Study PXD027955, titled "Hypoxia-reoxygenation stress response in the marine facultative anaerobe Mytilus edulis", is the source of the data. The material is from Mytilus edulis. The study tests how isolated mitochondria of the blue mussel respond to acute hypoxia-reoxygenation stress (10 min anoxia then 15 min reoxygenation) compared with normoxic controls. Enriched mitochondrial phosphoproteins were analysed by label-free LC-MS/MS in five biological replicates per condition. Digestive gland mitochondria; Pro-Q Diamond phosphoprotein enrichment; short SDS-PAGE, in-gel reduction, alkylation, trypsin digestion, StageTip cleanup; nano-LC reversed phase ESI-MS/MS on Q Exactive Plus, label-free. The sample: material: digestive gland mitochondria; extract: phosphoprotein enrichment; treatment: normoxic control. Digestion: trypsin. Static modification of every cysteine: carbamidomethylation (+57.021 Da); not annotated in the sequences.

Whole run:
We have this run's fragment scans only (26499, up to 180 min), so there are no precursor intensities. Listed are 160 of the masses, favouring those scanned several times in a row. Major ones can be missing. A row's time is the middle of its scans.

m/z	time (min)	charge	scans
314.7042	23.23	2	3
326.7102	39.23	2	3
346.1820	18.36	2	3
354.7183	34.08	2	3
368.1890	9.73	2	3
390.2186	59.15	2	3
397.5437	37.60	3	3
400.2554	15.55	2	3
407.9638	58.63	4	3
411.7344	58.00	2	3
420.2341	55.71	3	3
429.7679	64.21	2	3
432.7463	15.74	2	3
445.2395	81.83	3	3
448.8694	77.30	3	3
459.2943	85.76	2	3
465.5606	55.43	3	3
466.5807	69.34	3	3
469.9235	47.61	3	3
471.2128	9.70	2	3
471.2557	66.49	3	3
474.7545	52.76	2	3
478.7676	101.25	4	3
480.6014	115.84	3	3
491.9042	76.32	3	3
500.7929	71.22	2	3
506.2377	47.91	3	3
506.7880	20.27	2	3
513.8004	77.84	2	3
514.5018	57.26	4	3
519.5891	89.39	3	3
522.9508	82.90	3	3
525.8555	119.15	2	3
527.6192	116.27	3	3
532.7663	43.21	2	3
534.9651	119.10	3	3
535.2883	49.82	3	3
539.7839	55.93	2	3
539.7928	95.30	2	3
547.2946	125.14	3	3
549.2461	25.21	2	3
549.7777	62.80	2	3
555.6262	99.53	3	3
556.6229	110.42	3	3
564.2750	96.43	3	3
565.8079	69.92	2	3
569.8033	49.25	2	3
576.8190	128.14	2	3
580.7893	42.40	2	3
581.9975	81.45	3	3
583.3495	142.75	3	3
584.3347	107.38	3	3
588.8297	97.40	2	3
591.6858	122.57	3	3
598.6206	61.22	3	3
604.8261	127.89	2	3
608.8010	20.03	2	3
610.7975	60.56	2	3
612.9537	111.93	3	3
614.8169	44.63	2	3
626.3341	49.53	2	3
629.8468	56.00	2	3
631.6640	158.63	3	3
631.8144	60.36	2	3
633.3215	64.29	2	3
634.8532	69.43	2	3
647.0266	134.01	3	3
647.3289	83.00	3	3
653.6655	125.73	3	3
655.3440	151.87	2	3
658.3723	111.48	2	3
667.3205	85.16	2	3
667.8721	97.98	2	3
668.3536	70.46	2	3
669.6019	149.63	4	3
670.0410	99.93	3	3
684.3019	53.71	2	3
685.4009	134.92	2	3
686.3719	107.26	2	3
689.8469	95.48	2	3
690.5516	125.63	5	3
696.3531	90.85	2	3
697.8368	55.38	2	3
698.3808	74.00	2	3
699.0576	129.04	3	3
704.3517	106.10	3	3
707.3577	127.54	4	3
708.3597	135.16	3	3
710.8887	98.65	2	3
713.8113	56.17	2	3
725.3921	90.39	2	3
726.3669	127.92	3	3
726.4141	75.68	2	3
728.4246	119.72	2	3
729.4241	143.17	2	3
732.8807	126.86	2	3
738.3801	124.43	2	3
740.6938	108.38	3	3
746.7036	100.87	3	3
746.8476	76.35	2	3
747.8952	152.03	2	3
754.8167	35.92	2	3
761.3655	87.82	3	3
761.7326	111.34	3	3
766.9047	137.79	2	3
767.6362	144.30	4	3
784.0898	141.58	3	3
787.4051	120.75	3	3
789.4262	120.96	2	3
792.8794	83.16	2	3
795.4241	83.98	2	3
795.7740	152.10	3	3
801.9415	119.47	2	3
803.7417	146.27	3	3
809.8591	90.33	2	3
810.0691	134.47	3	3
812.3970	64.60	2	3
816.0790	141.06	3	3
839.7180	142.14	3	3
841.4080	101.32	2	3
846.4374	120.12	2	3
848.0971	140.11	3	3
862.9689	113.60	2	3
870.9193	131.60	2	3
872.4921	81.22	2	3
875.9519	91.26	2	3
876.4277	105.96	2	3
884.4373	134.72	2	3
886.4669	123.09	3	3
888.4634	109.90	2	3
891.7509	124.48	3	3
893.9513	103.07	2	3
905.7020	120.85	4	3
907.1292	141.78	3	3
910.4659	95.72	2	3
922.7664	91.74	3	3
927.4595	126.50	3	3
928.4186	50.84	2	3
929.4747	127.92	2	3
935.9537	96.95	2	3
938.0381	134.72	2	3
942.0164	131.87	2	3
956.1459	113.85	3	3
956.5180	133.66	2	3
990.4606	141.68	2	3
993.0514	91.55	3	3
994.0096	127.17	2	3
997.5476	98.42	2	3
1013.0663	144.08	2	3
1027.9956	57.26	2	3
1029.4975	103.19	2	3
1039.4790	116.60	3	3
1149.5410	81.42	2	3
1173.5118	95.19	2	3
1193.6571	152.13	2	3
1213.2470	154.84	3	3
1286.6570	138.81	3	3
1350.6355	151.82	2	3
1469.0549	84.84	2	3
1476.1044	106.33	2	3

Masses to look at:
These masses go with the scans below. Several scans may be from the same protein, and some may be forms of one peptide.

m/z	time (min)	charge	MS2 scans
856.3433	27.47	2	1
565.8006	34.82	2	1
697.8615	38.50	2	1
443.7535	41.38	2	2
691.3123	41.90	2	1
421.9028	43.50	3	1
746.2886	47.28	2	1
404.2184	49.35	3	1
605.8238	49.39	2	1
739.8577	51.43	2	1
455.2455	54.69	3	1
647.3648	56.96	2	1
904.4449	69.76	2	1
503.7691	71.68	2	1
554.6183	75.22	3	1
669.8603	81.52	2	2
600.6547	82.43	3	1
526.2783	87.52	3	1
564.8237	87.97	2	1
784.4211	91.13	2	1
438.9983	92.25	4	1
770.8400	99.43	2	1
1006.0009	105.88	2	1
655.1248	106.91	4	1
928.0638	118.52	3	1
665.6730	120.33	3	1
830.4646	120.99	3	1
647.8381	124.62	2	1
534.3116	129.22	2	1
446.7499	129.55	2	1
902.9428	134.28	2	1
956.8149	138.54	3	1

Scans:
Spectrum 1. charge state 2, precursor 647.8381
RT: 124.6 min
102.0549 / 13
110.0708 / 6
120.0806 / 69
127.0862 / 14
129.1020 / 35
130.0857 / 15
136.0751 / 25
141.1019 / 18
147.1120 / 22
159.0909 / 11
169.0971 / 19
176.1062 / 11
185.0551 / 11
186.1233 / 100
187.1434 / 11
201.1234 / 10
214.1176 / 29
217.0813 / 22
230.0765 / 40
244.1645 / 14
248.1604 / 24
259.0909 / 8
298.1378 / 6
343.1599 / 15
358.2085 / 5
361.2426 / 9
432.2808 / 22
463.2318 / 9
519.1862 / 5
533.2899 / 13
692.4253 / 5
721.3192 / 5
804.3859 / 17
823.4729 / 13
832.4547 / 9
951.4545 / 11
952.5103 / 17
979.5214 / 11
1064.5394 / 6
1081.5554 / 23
Proposed peptide: TDVFWIGLTDK (prob. 99%)
Matched peaks:
ion	m/z
imm(F)	120.0806
y1-18	129.1020
y1-17	130.0857
y1	147.1120
imm(W)	159.0909
b2	217.0813
b3-18	298.1378
y5	533.2899
y7	832.4547
y8	979.5214

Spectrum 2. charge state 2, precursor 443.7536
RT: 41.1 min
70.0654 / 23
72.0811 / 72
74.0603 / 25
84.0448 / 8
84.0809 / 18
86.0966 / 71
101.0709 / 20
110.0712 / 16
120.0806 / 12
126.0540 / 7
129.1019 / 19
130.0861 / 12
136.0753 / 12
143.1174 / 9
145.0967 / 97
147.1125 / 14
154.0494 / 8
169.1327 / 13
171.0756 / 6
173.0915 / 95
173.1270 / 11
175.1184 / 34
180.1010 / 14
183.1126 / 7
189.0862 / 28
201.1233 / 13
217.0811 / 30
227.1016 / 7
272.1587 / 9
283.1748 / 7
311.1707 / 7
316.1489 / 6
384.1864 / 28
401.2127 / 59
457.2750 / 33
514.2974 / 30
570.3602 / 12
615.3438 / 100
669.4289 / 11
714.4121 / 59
Proposed peptide: TAVTIPER (prob. 99%)
Matched peaks:
ion	m/z
imm(P)	70.0654
imm(V)	72.0811
a1	74.0603
imm(E-18)	84.0448
imm(L/I)	86.0966
a2	145.0967
b2	173.0915
int(VT-28)	173.1270
y1	175.1184
int(VT-18)	183.1126
int(VT)	201.1233
int(PE)	227.1016
b3	272.1587
y3-17	384.1864
y3	401.2127
y4	514.2974
y5	615.3438
y6	714.4121

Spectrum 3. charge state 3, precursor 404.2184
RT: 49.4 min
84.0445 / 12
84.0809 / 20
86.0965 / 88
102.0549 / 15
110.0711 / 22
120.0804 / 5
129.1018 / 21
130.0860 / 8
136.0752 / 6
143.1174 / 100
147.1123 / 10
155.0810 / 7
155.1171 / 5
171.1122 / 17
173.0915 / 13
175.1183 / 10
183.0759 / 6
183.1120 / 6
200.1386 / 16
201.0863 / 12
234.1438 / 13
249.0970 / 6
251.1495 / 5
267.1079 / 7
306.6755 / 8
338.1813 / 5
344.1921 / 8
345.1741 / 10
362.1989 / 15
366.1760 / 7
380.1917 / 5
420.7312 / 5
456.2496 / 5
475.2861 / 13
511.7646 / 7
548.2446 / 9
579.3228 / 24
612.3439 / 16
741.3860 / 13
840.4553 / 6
Proposed peptide: GLEAVEHIQSK (prob. 99%)
Matched peaks:
ion	m/z
imm(E-18)	84.0445
imm(K-17)	84.0809
imm(L/I)	86.0965
imm(E)	102.0549
imm(H)	110.0711
y1-18	129.1018
y1-17	130.0860
a2	143.1174
y1	147.1123
b2	171.1122
y3-17^2	173.0915
int(EA-18)	183.0759
int(EA)	201.0863
y2	234.1438
int(EH-18)	249.0970
int(HI)	251.1495
int(EH)	267.1079
y5^2	306.6755
y3-18	344.1921
y3-17	345.1741
y3	362.1989
int(VEH)	366.1760
int(EHI)	380.1917
y7^2	420.7312
y8^2	456.2496
y4	475.2861
y9-18^2	511.7646
y5	612.3439
y6	741.3860
y7	840.4553

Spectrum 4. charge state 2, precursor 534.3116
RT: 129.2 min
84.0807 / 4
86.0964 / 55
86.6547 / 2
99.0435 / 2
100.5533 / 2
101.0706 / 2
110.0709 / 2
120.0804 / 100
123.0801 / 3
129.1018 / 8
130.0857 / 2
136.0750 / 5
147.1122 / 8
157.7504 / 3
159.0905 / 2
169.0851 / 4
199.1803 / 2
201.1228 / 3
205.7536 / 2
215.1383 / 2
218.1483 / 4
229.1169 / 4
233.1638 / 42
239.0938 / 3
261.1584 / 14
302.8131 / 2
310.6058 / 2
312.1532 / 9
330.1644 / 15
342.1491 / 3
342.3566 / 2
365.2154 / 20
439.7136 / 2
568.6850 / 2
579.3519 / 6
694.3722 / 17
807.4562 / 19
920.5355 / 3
Proposed peptide: FLIDTIFAK (prob. 99%)
Matched peaks:
ion	m/z
imm(K-17)	84.0807
imm(L/I)	86.0964
imm(F)	120.0804
y1-18	129.1018
y1-17	130.0857
y1	147.1122
y2-17	201.1228
int(TI)	215.1383
y2	218.1483
int(ID)	229.1169
a2	233.1638
b2	261.1584
int(IDT-18)	312.1532
int(IDT)	330.1644
y3	365.2154
y5	579.3519
y6	694.3722
y7	807.4562
y8	920.5355

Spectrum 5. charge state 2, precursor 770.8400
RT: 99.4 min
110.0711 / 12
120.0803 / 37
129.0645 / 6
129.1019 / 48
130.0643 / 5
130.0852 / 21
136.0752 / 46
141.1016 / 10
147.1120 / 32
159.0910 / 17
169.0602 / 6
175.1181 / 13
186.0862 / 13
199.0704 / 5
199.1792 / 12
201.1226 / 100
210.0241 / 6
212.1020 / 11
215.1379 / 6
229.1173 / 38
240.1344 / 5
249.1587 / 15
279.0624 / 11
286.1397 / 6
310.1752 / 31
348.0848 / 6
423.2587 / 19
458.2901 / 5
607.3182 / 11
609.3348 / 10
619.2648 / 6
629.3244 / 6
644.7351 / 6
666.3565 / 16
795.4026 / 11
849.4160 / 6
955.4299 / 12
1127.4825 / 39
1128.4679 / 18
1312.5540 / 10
Proposed peptide: DLGQGDCEGWLYK (prob. 99%)
Matched peaks:
ion	m/z
y1-18	129.1019
y1-17	130.0852
imm(Y)	136.0752
y1	147.1120
imm(W)	159.0910
int(GQ)	186.0862
a2	201.1226
b2	229.1173
b3	286.1397
y2	310.1752
y3	423.2587
y4	609.3348
y10-18^2	619.2648
y5	666.3565
y6	795.4026
y7	955.4299
y9	1127.4825
y11	1312.5540

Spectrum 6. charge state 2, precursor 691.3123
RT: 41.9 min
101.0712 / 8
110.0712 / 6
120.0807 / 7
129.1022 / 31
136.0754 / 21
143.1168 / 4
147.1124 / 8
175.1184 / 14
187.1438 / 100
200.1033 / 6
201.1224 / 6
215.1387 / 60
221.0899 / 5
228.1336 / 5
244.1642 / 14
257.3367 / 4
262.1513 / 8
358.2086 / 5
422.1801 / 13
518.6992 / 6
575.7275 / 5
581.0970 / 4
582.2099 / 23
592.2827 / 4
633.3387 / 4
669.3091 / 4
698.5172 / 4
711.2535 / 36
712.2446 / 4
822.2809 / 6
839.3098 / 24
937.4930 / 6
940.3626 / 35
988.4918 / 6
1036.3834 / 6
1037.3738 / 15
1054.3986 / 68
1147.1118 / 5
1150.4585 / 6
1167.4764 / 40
Proposed peptide: TLLNTQECCSR (prob. 99%)
Matched peaks:
ion	m/z
imm(Q)	101.0712
y1	175.1184
a2	187.1438
b2	215.1387
int(LN)	228.1336
y2	262.1513
y3	422.1801
y8-18^2	518.6992
y9-17^2	575.7275
y4	582.2099
y5	711.2535
y6-17	822.2809
y6	839.3098
y7	940.3626
y8-18	1036.3834
y8-17	1037.3738
y8	1054.3986
y9-17	1150.4585
y9	1167.4764

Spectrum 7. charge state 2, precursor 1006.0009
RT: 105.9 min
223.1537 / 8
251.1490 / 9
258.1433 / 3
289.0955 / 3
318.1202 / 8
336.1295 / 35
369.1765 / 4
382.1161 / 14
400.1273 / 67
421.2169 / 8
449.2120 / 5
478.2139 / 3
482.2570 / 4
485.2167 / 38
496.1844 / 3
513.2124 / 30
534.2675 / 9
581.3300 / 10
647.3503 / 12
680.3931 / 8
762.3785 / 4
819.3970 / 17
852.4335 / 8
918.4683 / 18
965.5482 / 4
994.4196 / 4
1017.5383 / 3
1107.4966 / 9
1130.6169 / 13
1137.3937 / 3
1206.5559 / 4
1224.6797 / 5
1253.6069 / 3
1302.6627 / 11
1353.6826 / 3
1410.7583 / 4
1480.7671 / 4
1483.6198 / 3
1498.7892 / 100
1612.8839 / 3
Proposed peptide: DM[Oxidation]HIPVGDLVVGDICQVK (prob. 99%)
Matched peaks:
ion	m/z
int(HI-28)	223.1537
int(HI)	251.1490
int(CQ)	289.0955
b3-64	336.1295
int(PVGD)	369.1765
b3-18	382.1161
b3	400.1273
b4-64	449.2120
int(PVGDL)	482.2570
a4	485.2167
b4	513.2124
y4	534.2675
int(PVGDLV)	581.3300
y5	647.3503
y6	762.3785
y7	819.3970
y8	918.4683
y9	1017.5383
y10	1130.6169
y12	1302.6627
y14-18	1480.7671
y14	1498.7892

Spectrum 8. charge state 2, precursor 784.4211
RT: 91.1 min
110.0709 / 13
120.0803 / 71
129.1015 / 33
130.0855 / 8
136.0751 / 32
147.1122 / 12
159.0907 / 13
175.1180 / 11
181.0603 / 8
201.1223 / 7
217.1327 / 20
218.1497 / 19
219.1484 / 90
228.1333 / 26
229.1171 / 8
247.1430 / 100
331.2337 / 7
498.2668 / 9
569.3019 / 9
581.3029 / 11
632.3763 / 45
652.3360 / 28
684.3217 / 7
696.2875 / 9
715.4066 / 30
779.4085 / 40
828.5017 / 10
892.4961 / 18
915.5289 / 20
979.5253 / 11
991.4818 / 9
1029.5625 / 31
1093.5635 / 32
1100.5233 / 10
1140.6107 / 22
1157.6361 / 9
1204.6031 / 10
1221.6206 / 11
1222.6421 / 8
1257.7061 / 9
Proposed peptide: KAYLVGM[Oxidation]LESEALK (prob. 85%) / another sequence or form (prob. 15%)
Matched peaks:
ion	m/z
y1-18	129.1015
y1-17	130.0855
imm(Y)	136.0751
y1	147.1122
y3	331.2337
b6	632.3763
b7	779.4085
b8-64	828.5017
b8	892.4961

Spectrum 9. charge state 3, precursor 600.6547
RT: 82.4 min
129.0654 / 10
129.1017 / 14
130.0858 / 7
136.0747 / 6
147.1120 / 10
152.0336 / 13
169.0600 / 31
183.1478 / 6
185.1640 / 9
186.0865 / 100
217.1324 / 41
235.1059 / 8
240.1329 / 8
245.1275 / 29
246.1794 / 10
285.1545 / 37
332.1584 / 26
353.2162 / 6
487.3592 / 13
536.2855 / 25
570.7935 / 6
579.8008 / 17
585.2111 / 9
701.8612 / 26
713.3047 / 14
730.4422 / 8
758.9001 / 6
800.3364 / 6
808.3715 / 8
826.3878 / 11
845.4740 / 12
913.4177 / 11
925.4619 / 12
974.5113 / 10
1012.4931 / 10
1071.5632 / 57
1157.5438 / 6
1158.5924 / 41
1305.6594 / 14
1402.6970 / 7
Proposed peptide: GQVLPFSPEDQDKIVK (prob. 99%)
Matched peaks:
ion	m/z
y1-18	129.1017
y1-17	130.0858
y1	147.1120
b2-17	169.0600
b2	186.0865
int(PF-28)	217.1324
int(FS)	235.1059
int(PF)	245.1275
y2	246.1794
b3	285.1545
int(PFS)	332.1584
y4	487.3592
y9^2	536.2855
y10-18^2	570.7935
y10^2	579.8008
int(PEDQD)	585.2111
y12^2	701.8612
int(PEDQDK)	713.3047
y6	730.4422
y7	845.4740
y8	974.5113
y9	1071.5632
y10	1158.5924
y11	1305.6594

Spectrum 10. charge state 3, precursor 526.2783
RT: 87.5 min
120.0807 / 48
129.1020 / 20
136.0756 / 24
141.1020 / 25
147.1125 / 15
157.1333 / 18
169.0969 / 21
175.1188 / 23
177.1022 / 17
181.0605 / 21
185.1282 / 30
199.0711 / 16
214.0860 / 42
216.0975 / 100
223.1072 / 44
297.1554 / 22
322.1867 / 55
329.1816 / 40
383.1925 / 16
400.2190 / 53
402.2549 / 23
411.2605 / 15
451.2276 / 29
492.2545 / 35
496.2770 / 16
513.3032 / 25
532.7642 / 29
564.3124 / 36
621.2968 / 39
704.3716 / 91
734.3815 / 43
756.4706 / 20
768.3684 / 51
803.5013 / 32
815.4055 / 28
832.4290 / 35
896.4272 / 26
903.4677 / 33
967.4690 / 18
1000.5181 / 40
Proposed peptide: SQIAIPAQGM[Oxidation]IEFR (prob. 99%)
Matched peaks:
ion	m/z
imm(F)	120.0807
int(PA-28)	141.1020
int(IA-28)	157.1333
int(PA)	169.0969
y1	175.1188
int(IA)	185.1282
b2-17	199.0711
b2	216.0975
int(PAQ)	297.1554
y2	322.1867
b3	329.1816
b4-17	383.1925
b4	400.2190
y3	451.2276
b5-17	496.2770
b5	513.3032
y9^2	532.7642
y4	564.3124
y6-64	704.3716
y6	768.3684
y7-64	832.4290
y7	896.4272
y8-64	903.4677
y8	967.4690
y9-64	1000.5181

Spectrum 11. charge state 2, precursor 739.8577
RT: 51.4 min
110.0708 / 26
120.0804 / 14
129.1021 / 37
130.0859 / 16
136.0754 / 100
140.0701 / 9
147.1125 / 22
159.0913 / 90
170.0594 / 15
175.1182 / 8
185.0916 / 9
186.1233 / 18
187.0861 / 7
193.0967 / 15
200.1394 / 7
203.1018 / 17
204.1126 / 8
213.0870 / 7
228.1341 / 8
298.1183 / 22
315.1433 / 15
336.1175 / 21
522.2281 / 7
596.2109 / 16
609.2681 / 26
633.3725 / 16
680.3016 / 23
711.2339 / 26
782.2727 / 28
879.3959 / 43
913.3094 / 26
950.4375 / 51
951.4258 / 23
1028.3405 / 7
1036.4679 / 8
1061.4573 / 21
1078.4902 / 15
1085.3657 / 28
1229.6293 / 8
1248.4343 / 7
Proposed peptide: LTWQAAQASCQSK (prob. 99%)
Matched peaks:
ion	m/z
y1-18	129.1021
y1-17	130.0859
y1	147.1125
imm(W)	159.0913
y4	522.2281
y5	609.2681
y6	680.3016
y8	879.3959
y9	950.4375
y10-17	1061.4573
y10	1078.4902

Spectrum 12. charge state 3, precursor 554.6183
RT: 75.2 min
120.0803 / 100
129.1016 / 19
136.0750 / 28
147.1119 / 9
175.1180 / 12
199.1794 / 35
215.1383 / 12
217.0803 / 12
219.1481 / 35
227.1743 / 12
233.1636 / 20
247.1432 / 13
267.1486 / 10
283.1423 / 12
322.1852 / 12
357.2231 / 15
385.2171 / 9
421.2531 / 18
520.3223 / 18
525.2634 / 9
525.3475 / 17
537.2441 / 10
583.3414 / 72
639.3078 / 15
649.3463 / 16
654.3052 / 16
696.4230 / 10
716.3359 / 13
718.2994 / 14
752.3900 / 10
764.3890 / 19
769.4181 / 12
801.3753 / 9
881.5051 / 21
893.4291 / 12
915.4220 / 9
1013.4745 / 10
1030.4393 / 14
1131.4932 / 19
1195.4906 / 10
Proposed peptide: SRLPVSEEDEVVFR (prob. 99%)
Matched peaks:
ion	m/z
imm(F)	120.0803
y1	175.1180
y2	322.1852
b3	357.2231
b7^2	385.2171
y3	421.2531
y4	520.3223
b7-17	752.3900
y6	764.3890
b7	769.4181
y7	893.4291
b9	1013.4745

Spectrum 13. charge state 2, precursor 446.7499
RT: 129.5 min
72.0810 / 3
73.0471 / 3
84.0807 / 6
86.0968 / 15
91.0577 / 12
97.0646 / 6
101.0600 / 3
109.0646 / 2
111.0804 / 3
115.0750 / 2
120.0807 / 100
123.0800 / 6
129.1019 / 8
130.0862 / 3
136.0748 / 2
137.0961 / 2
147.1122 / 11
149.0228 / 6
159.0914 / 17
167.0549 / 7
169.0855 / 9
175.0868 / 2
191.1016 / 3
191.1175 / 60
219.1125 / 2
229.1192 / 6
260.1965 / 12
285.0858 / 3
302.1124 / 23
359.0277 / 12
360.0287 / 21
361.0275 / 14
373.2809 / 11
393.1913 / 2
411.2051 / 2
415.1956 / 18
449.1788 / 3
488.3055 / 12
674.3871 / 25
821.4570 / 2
Proposed peptide: AFWDLLK (prob. 99%)
Matched peaks:
ion	m/z
imm(K-17)	84.0807
imm(L/I)	86.0968
imm(F)	120.0807
y1-18	129.1019
y1-17	130.0862
y1	147.1122
imm(W)	159.0914
a2	191.1175
b2	219.1125
int(DL)	229.1192
y2	260.1965
int(WD)	302.1124
y3	373.2809
int(WDL)	415.1956
int(FWD)	449.1788
y4	488.3055
y5	674.3871
y6	821.4570

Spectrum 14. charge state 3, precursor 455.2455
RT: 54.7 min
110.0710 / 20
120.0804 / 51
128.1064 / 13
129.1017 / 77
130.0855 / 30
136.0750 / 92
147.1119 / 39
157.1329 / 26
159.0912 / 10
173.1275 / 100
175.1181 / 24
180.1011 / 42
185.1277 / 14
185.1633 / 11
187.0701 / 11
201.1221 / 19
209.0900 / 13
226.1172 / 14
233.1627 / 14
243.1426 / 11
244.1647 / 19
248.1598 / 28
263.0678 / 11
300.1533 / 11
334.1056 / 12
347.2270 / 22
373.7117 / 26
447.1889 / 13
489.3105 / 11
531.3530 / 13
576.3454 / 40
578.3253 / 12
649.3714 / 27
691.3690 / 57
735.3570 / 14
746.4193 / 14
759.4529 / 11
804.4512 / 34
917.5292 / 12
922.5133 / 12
Proposed peptide: LM[Oxidation]DALIDSSVKR (prob. 99%)
Matched peaks:
ion	m/z
y1	175.1181
b4	447.1889
y4	489.3105
y5	576.3454
y6	691.3690
y7	804.4512
y8	917.5292

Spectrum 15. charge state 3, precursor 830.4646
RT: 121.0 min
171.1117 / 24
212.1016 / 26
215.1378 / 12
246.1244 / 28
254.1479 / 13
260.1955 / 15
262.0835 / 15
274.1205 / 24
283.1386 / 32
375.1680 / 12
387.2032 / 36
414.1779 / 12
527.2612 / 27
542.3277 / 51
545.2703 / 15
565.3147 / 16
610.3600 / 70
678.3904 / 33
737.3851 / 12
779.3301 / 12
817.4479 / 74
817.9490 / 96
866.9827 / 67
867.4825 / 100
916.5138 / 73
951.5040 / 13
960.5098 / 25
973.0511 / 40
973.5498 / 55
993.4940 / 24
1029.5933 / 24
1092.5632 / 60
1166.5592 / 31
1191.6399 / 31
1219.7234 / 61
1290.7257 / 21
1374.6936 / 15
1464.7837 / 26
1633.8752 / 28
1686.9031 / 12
Proposed peptide: GLTCLLVVGIEDPVRPEVPNAIK (prob. 90%)
Matched peaks:
ion	m/z
b2	171.1117
int(PN)	212.1016
int(LT)	215.1378
int(CL-28)	246.1244
b3-18	254.1479
y2	260.1955
int(TC)	262.0835
int(CL)	274.1205
int(PNA)	283.1386
int(LTC)	375.1680
int(CLL)	387.2032
b4-18	414.1779
b5-18	527.2612
y5	542.3277
b5	545.2703
y11^2	610.3600
int(PVRPEV)	678.3904
y15^2	817.4479
y15^2 isotope	817.9490
y16^2	866.9827
y8	867.4825
y17^2	916.5138
y18^2	973.0511
y18^2 isotope	973.5498
y19^2	1029.5933
y11	1219.7234
y15	1633.8752

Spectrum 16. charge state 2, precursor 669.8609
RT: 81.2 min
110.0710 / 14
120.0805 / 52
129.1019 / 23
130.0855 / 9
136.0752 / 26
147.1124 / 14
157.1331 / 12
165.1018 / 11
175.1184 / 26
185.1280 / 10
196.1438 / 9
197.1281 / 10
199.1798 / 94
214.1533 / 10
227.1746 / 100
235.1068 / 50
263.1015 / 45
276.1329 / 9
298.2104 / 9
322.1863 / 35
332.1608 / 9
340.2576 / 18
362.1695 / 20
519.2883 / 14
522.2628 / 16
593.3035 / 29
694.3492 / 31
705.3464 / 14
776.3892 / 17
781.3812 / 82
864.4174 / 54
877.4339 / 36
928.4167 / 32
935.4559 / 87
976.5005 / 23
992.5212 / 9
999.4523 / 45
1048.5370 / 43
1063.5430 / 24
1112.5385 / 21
Proposed peptide: LLLAM[Oxidation]STAAEFR (prob. 99%)
Matched peaks:
ion	m/z
imm(F)	120.0805
int(LA-28)	157.1331
y1	175.1184
int(LA)	185.1280
a2	199.1798
b2	227.1746
int(LLA)	298.2104
y2	322.1863
int(LAM[Oxidation])	332.1608
b3	340.2576
y4	522.2628
y5	593.3035
y6	694.3492
y7	781.3812
y8-64	864.4174
y8	928.4167
y9-64	935.4559
y9	999.4523
y10-64	1048.5370
y10	1112.5385
Apparently also in the isolation window: DFVVTAADTATAR, charge 2, m/z 669.34; its peaks: b2 263.1015, b3 362.1695, y5 519.2883, y7 705.3464, y8 776.3892, y9 877.4339, y10 976.5005

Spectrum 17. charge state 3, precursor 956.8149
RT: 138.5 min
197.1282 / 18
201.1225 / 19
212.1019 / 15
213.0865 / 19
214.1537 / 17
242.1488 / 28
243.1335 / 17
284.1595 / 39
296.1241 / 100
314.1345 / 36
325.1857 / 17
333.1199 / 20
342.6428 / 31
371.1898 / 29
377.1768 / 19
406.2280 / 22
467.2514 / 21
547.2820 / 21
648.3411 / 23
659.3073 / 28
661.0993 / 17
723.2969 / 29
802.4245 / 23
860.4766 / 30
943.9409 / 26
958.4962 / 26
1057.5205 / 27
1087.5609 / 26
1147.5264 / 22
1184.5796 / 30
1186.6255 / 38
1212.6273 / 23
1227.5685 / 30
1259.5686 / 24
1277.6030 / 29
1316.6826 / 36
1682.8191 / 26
Proposed peptide: no peptide assigned

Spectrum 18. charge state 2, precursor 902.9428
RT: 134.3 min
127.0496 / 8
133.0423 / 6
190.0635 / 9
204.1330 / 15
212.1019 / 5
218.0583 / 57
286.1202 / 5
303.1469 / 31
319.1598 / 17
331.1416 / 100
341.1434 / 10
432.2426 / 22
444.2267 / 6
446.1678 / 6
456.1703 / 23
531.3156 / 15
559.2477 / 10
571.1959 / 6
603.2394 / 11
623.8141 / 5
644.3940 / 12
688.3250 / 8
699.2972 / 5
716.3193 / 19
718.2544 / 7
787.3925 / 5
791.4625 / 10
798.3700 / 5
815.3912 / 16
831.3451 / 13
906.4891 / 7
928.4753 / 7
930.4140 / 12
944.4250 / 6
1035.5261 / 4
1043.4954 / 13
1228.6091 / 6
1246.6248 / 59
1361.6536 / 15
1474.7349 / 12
Proposed peptide: CGILDPNEDFLVIDGK (prob. 99%)
Matched peaks:
ion	m/z
a1	133.0423
a2	190.0635
y2	204.1330
int(PN)	212.1019
b2	218.0583
a3	303.1469
y3	319.1598
b3	331.1416
int(PNE)	341.1434
y4	432.2426
b4	444.2267
int(DPNE)	456.1703
y5	531.3156
b5	559.2477
int(PNEDF)	603.2394
y11^2	623.8141
y6	644.3940
int(PNEDFL)	716.3193
y7	791.4625
y8	906.4891
y9	1035.5261
y11-18	1228.6091
y11	1246.6248
y12	1361.6536
y13	1474.7349

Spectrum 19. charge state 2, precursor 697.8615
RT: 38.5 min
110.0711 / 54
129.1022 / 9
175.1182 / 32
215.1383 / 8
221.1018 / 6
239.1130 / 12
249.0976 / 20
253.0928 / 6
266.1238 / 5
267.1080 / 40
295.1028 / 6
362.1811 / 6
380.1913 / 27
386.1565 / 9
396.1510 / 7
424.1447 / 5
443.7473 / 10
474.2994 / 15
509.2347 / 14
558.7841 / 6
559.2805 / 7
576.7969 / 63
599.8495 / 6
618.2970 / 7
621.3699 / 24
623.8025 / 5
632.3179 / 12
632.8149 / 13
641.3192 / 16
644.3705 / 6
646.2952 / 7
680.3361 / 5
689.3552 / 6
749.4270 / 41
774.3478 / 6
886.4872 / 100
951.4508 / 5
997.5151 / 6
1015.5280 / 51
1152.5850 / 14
Proposed peptide: IEHEHQFSVIR (prob. 99%)
Matched peaks:
ion	m/z
imm(H)	110.0711
y1	175.1182
a2	215.1383
int(EH-28)	239.1130
int(EH-18)	249.0976
int(HQ)	266.1238
int(EH)	267.1080
b3-18	362.1811
b3	380.1913
int(EHE)	396.1510
y7^2	443.7473
y4	474.2994
b4	509.2347
y9^2	576.7969
a5	618.2970
y5	621.3699
y10-18^2	632.3179
y10-18^2 isotope	632.8149
y10^2	641.3192
b5	646.2952
y6	749.4270
b6	774.3478
y7	886.4872
y8-18	997.5151
y8	1015.5280
y9	1152.5850

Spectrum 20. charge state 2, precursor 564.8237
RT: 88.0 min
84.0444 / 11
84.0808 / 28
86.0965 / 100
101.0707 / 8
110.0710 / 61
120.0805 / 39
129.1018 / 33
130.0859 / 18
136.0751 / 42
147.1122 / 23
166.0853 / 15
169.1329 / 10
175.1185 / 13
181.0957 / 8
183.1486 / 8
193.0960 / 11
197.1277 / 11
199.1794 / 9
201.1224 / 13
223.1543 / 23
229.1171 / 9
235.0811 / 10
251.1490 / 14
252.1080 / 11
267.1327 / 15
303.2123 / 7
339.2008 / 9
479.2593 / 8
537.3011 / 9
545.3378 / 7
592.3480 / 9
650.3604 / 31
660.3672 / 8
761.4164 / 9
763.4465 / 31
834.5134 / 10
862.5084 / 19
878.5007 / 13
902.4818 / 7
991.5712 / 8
Proposed peptide: HLDLIFGSVK (prob. 99%)
Matched peaks:
ion	m/z
imm(K-17)	84.0808
imm(L/I)	86.0965
imm(H)	110.0710
imm(F)	120.0805
y1-18	129.1018
y1-17	130.0859
y1	147.1122
int(LD-28)	201.1224
a2	223.1543
int(LD)	229.1171
b2	251.1490
b4	479.2593
y5	537.3011
b5	592.3480
y8	878.5007
y9	991.5712

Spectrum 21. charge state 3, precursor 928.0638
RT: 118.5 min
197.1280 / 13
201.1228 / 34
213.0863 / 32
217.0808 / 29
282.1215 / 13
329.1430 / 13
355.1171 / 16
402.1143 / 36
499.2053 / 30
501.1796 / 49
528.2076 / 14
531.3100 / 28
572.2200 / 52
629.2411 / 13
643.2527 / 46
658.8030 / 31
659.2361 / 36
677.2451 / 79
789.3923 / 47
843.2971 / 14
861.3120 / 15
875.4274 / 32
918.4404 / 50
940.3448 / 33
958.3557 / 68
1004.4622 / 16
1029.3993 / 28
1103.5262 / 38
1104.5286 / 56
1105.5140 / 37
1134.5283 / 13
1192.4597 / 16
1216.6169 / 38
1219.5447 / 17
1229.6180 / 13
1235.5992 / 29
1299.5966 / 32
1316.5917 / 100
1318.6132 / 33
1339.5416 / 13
Proposed peptide: GESDGVNDVTFSEEPDWEEEGDIVK (prob. 90%)
Matched peaks:
ion	m/z
int(VND)	329.1430
int(EPDW)	528.2076
y5	531.3100
y11^2	658.8030
y7	789.3923
y8	918.4404
y9	1104.5286
y10	1219.5447
y11-17	1299.5966
y11	1316.5917

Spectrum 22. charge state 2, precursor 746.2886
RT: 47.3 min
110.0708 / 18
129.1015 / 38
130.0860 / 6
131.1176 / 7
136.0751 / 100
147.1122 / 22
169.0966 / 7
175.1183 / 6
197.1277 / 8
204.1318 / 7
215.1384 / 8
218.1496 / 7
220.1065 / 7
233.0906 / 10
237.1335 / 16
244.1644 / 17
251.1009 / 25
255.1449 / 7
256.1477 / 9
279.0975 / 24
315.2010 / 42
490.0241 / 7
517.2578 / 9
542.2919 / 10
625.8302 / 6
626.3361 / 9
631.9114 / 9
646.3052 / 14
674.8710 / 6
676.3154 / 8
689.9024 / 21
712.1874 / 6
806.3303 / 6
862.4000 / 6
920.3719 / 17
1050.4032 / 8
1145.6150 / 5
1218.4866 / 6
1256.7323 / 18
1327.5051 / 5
Proposed peptide: unidentified

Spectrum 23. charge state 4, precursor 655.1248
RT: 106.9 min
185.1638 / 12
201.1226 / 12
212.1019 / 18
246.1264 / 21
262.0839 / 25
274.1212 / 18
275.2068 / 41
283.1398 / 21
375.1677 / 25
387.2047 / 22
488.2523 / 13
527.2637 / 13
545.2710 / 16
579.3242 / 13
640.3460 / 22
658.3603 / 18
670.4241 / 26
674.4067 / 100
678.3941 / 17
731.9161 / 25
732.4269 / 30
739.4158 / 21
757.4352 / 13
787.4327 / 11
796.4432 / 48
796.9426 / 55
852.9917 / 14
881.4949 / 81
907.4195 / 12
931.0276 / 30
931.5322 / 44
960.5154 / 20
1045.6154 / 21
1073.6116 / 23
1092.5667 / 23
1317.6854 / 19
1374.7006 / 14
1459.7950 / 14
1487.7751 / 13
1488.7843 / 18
Compared with scan 15, the neutral mass is about 128.10 Da heavier. Shared peaks include that scan's b5. Moved by the same mass, divided by the ion's charge: scan 15's y5 to 670.4241 (y6 here), y11^2 to 674.4067 (y12^2 here), y15^2 to 881.4949 (y16^2 here), y16^2 to 931.0276 (y17^2 here).
Proposed peptide: GLTCLLVVGIEDPVRPEVPNAIKK (prob. 90%)
Matched peaks:
ion	m/z
int(PN)	212.1019
int(CL-28)	246.1264
int(TC)	262.0839
int(CL)	274.1212
y2	275.2068
int(PNA)	283.1398
int(LTC)	375.1677
int(CLL)	387.2047
int(LTCL)	488.2523
b5-18	527.2637
b5	545.2710
int(PVRPE)	579.3242
b6-18	640.3460
b6	658.3603
y6	670.4241
y12^2	674.4067
int(PVRPEV)	678.3941
y13^2	731.9161
b7-18	739.4158
b7	757.4352
y14-18^2	787.4327
y14^2	796.4432
y14^2 isotope	796.9426
y15^2	852.9917
y16^2	881.4949
y17^2	931.0276
y17^2 isotope	931.5322

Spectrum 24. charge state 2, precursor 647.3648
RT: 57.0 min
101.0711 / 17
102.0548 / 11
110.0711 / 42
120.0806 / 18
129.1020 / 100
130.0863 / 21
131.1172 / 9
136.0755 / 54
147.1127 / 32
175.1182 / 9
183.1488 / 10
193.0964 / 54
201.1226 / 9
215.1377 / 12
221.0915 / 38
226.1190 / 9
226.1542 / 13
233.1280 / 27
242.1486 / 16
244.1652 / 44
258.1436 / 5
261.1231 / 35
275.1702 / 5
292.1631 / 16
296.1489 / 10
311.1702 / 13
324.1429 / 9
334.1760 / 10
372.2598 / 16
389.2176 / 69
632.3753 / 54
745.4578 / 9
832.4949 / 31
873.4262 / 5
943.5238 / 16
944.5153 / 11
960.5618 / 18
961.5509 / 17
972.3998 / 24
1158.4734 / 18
Proposed peptide: GYIQSLPYKPK (prob. 99%)
Matched peaks:
ion	m/z
imm(Q)	101.0711
y1-18	129.1020
y1-17	130.0863
imm(Y)	136.0755
y1	147.1127
a2	193.0964
int(SL)	201.1226
b2	221.0915
y2-18	226.1542
int(PY-28)	233.1280
int(IQ)	242.1486
y2	244.1652
int(PY)	261.1231
int(YK)	292.1631
b3	334.1760
y3	372.2598
int(PYK)	389.2176
y5	632.3753
y6	745.4578
y7	832.4949
y8-17	943.5238

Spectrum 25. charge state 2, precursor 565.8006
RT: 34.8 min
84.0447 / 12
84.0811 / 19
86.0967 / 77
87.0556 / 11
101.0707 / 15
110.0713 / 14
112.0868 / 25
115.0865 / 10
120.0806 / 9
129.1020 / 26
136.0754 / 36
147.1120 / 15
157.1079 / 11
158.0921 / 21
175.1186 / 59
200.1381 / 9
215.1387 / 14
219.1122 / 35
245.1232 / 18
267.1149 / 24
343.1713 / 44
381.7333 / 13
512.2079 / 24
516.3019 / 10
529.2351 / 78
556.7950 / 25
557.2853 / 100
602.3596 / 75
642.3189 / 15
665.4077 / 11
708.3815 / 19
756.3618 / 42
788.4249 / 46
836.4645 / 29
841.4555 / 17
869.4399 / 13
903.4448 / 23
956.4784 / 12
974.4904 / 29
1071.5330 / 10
Proposed peptide: RADADINLSR (prob. 99%)
Matched peaks:
ion	m/z
imm(L/I)	86.0967
imm(N)	87.0556
imm(R-17)	112.0868
y1-18	157.1079
y1-17	158.0921
y1	175.1186
y2-17	245.1232
b3	343.1713
b5-17	512.2079
b5	529.2351
precursor-18^2	556.7950
precursor-17^2	557.2853
y5	602.3596
b6	642.3189
b7	756.3618
y7	788.4249
a8	841.4555
b8	869.4399
y8	903.4448
b9	956.4784
y9	974.4904

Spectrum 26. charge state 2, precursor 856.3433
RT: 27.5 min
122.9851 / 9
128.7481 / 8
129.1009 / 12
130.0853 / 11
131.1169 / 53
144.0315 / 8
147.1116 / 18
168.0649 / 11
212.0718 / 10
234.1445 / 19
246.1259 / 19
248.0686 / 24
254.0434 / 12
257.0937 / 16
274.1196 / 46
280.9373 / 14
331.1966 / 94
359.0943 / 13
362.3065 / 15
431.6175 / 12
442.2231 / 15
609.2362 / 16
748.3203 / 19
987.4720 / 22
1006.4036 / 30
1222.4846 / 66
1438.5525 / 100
Proposed peptide: LCSESEEECEQPSK (prob. 99%)
Matched peaks:
ion	m/z
y1-18	129.1009
y1-17	130.0853
y1	147.1116
y2	234.1445
a2	246.1259
int(CS)	248.0686
b2	274.1196
y3	331.1966
y4-17	442.2231
y6	748.3203
y8	1006.4036
y10	1222.4846
y12	1438.5525

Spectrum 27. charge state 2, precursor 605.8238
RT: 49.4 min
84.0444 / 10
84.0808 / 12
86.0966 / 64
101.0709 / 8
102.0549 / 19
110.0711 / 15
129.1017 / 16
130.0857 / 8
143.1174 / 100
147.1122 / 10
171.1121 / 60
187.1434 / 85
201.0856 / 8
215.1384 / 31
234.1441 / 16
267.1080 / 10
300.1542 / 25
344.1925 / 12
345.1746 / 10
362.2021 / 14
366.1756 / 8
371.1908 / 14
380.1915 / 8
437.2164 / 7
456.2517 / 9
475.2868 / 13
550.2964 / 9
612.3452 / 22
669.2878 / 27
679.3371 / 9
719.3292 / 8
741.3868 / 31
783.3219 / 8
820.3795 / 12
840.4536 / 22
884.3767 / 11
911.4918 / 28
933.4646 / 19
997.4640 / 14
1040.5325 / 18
Same neutral mass as scan 3, in a different charge state and at about the same time. Recurring here: scan 3's y1, y2, y3, y4, y5, y6, y7 and y8^2.
Proposed peptide: GLEAVEHIQSK (prob. 99%)
Matched peaks:
ion	m/z
imm(E-18)	84.0444
imm(K-17)	84.0808
imm(L/I)	86.0966
imm(Q)	101.0709
imm(E)	102.0549
imm(H)	110.0711
y1-18	129.1017
y1-17	130.0857
a2	143.1174
y1	147.1122
b2	171.1121
int(EA)	201.0856
y2	234.1441
int(EH)	267.1080
b3	300.1542
y3-18	344.1925
y3-17	345.1746
y3	362.2021
int(VEH)	366.1756
b4	371.1908
int(EHI)	380.1915
y8^2	456.2517
y4	475.2868
y5	612.3452
y6	741.3868
y7	840.4536
y8	911.4918
y9	1040.5325

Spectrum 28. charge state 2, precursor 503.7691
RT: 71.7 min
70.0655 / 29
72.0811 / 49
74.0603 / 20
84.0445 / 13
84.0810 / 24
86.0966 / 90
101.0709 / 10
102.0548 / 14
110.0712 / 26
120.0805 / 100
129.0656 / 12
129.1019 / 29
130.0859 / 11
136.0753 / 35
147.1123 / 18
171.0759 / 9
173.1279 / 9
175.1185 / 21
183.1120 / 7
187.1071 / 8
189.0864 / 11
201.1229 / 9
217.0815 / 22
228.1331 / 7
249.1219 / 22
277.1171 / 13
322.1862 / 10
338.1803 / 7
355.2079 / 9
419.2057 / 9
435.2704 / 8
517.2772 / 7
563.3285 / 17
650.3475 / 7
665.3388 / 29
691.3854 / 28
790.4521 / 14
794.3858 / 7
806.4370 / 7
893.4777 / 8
Proposed peptide: TDVQQIFR (prob. 99%)
Matched peaks:
ion	m/z
imm(V)	72.0811
a1	74.0603
imm(Q-17)	84.0445
imm(L/I)	86.0966
imm(Q)	101.0709
imm(F)	120.0805
y1	175.1185
a2	189.0864
b2	217.0815
int(VQ)	228.1331
y2	322.1862
y3	435.2704
int(QQIF)	517.2772
y4	563.3285
y5	691.3854
y6	790.4521

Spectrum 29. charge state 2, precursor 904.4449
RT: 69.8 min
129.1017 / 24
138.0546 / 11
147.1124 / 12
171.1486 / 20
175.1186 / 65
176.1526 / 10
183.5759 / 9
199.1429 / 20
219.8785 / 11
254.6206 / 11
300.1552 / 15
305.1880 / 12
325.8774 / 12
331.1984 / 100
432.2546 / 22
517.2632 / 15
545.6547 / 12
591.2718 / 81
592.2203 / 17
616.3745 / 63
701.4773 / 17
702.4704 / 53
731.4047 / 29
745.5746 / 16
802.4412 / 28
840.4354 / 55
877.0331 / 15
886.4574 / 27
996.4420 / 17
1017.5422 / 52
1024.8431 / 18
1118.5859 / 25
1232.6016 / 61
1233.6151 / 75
Proposed peptide: VVETM[Oxidation]NTNTADALGLSR (prob. 99%)
Matched peaks:
ion	m/z
a2	171.1486
y1	175.1186
b2	199.1429
int(DAL)	300.1552
y4	432.2546
y6	616.3745
y7	731.4047
y8	802.4412
y9-17	886.4574
y10	1017.5422
y11	1118.5859
y12	1232.6016
y12 isotope	1233.6151

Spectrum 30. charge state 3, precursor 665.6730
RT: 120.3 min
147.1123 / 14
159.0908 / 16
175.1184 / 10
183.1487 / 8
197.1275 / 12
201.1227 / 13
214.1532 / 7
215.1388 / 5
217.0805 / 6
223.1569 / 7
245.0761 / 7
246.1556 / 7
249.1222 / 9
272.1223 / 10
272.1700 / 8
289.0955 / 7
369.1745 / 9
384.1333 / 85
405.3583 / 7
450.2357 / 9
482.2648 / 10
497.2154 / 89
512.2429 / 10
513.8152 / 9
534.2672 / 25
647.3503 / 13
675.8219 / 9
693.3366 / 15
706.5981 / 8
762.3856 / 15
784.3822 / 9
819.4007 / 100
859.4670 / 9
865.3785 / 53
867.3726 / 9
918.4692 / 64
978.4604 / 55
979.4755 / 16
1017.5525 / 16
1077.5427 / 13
Against scan 7, the neutral mass is about 15.99 Da lighter. Shared peaks include that scan's y4, y5, y6, y7, y8 and y9. Shifted by that mass: that scan's b3 to 384.1333, b4 to 497.2154.
Proposed peptide: DMHIPVGDLVVGDICQVK (prob. 99%)
Matched peaks:
ion	m/z
y1	147.1123
int(PV)	197.1275
int(VGD)	272.1223
int(CQ)	289.0955
int(PVGD)	369.1745
b3	384.1333
b4	497.2154
y4	534.2672
y5	647.3503
b6	693.3366
y6	762.3856
y7	819.4007
b8	865.3785
y8	918.4692
b9	978.4604
y9	1017.5525
b10	1077.5427

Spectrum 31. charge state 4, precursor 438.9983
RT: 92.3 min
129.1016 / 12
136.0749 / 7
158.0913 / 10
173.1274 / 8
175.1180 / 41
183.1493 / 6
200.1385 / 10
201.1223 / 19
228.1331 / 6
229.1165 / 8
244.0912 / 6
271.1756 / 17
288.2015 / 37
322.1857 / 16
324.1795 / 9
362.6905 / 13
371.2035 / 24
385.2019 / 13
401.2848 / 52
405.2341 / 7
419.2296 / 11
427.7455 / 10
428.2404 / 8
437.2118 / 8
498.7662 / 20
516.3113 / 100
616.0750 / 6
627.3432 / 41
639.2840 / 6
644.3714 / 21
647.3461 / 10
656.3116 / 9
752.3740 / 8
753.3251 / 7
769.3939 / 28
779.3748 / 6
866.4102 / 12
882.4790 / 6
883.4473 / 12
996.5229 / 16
Proposed peptide: FKHENIINIQDILR (prob. 98%)
Matched peaks:
ion	m/z
y1-17	158.0913
y1	175.1180
int(NI-28)	200.1385
int(DI-28)	201.1223
int(NI)	228.1331
int(DI)	229.1165
int(EN)	244.0912
y2-17	271.1756
y2	288.2015
b6^2	385.2019
y3	401.2848
b8^2	498.7662
y4	516.3113
y5-17	627.3432
b5-17	639.2840
y5	644.3714
b5	656.3116
b6-17	752.3740
b6	769.3939
b7	882.4790
b8	996.5229

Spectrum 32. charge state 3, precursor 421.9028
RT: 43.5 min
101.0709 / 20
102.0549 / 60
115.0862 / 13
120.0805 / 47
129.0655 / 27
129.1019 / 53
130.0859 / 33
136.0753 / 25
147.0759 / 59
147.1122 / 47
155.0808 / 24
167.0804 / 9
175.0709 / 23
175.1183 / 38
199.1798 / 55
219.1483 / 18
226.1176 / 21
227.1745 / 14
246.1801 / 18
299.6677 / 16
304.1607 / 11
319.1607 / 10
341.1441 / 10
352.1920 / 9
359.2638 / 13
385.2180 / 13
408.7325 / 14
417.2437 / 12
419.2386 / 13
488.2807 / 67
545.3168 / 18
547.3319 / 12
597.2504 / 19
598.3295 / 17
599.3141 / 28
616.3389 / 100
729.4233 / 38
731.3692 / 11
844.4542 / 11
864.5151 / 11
Proposed peptide: SSPQDKYVLVK (prob. 99%)
Matched peaks:
ion	m/z
imm(Q)	101.0709
y1-18	129.1019
y1-17	130.0859
imm(Y)	136.0753
a2	147.0759
y1	147.1122
b2	175.0709
y2	246.1801
int(PQD)	341.1441
y3	359.2638
y8-17^2	488.2807
y9^2	545.3168
int(PQDKYV)	731.3692
y7	864.5151

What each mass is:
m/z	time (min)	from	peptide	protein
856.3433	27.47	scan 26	LCSESEEECEQPSK	GDP-fucose protein O-fucosyltransferase 2 (A0A8S3SHF9)
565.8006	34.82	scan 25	RADADINLSR	FNBP1 (A0A8S3R946)
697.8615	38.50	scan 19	IEHEHQFSVIR	Calcium-transporting ATPase (A0A8S3TCB2)
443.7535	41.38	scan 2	TAVTIPER	PURA (A0A8S3SWU9)
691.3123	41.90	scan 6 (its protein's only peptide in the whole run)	TLLNTQECCSR	SLC25A28_37 (A0A8S3TKG0) (rests on one peptide)
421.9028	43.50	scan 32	SSPQDKYVLVK	Calcium-transporting ATPase (A0A8S3TCB2)
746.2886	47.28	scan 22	unassigned	-
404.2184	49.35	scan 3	GLEAVEHIQSK	Calcium-transporting ATPase (A0A8S3TCB2)
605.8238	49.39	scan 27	GLEAVEHIQSK	Calcium-transporting ATPase (A0A8S3TCB2)
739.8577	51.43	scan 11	LTWQAAQASCQSK	MRC (A0A8S3SR80)
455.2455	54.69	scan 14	LM[Oxidation]DALIDSSVKR	ABCG8 (A0A8S3SLC7)
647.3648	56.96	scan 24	GYIQSLPYKPK	mitogen-activated protein kinase (A0A8S3S6B0)
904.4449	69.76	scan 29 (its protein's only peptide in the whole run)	VVETM[Oxidation]NTNTADALGLSR	PRKCA-binding protein (A0A8S3Q4N6) (rests on one peptide)
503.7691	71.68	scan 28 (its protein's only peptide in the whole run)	TDVQQIFR	RNA helicase (A0A8S3RJ26) (rests on one peptide)
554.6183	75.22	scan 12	SRLPVSEEDEVVFR	Connector enhancer of kinase suppressor of ras 3,CNK3/IPCEF1 fusion protein,Connector enhancer of kinase suppressor of ras 2 (A0A8S3T7R5)
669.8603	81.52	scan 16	LLLAM[Oxidation]STAAEFR	PURA (A0A8S3SWU9)
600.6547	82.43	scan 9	GQVLPFSPEDQDKIVK	Calcium-transporting ATPase (A0A8S3TCB2)
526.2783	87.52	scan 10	SQIAIPAQGM[Oxidation]IEFR	PURA (A0A8S3SWU9)
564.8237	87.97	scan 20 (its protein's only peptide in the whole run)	HLDLIFGSVK	Maestro heat-like repeat-containing protein family member 1 (A0A8S3TT56) (rests on one peptide)
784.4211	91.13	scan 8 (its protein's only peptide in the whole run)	KAYLVGM[Oxidation]LESEALK	DNA topoisomerase 2 (A0A8S3T3L9) (rests on one peptide)
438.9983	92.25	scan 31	FKHENIINIQDILR	mitogen-activated protein kinase (A0A8S3S6B0)
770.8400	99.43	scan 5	DLGQGDCEGWLYK	Connector enhancer of kinase suppressor of ras 3,CNK3/IPCEF1 fusion protein,Connector enhancer of kinase suppressor of ras 2 (A0A8S3T7R5)
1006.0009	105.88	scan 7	DM[Oxidation]HIPVGDLVVGDICQVK	Calcium-transporting ATPase (A0A8S3TCB2)
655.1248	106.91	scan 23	GLTCLLVVGIEDPVRPEVPNAIKK	Calcium-transporting ATPase (A0A8S3TCB2)
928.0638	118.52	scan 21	GESDGVNDVTFSEEPDWEEEGDIVK	Calcium-transporting ATPase (A0A8S3TCB2)
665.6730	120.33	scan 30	DMHIPVGDLVVGDICQVK	Calcium-transporting ATPase (A0A8S3TCB2)
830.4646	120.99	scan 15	GLTCLLVVGIEDPVRPEVPNAIK	Calcium-transporting ATPase (A0A8S3TCB2)
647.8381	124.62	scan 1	TDVFWIGLTDK	MRC (A0A8S3SR80)
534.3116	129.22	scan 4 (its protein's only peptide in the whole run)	FLIDTIFAK	USP47 (A0A8S3PNA9) (rests on one peptide)
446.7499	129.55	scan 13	AFWDLLK	FNBP1 (A0A8S3R946)
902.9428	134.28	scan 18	CGILDPNEDFLVIDGK	Calcium-transporting ATPase (A0A8S3TCB2)
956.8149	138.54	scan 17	unassigned	-

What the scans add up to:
- Scans 1 and 11: 2 peptides of MRC (MEDL_36168, A0A8S3SR80). These scans cover residues 232-244 and 269-279 of its 1030 residues.
- Scans 2, 10 and 16: 3 peptides of PURA (MEDL_38951, A0A8S3SWU9). These scans cover residues 62-73, 138-151 and 213-220 of its 253 residues.
- Scans 3, 7, 9, 15, 18, 19, 21, 23, 27, 30 and 32: 9 peptides of Calcium-transporting ATPase (MEDL_42042, A0A8S3TCB2). These scans cover residues 34-44, 173-183, 187-204, 627-642, 666-714, 740-755 and 786-796 of its 972 residues.
- Scans 5 and 12: 2 peptides of Connector enhancer of kinase suppressor of ras 3,CNK3/IPCEF1 fusion protein,Connector enhancer of kinase suppressor of ras 2 (MEDL_39829, A0A8S3T7R5). These scans cover residues 891-903 and 1054-1067 of its 1259 residues.
- Scans 13 and 25: 2 peptides of FNBP1 (MEDL_18823, A0A8S3R946). These scans cover residues 71-77 and 156-165 of its 572 residues.
- Scans 24 and 31: 2 peptides of mitogen-activated protein kinase (MEDL_31074, A0A8S3S6B0). These scans cover residues 42-55 and 226-236 of its 326 residues.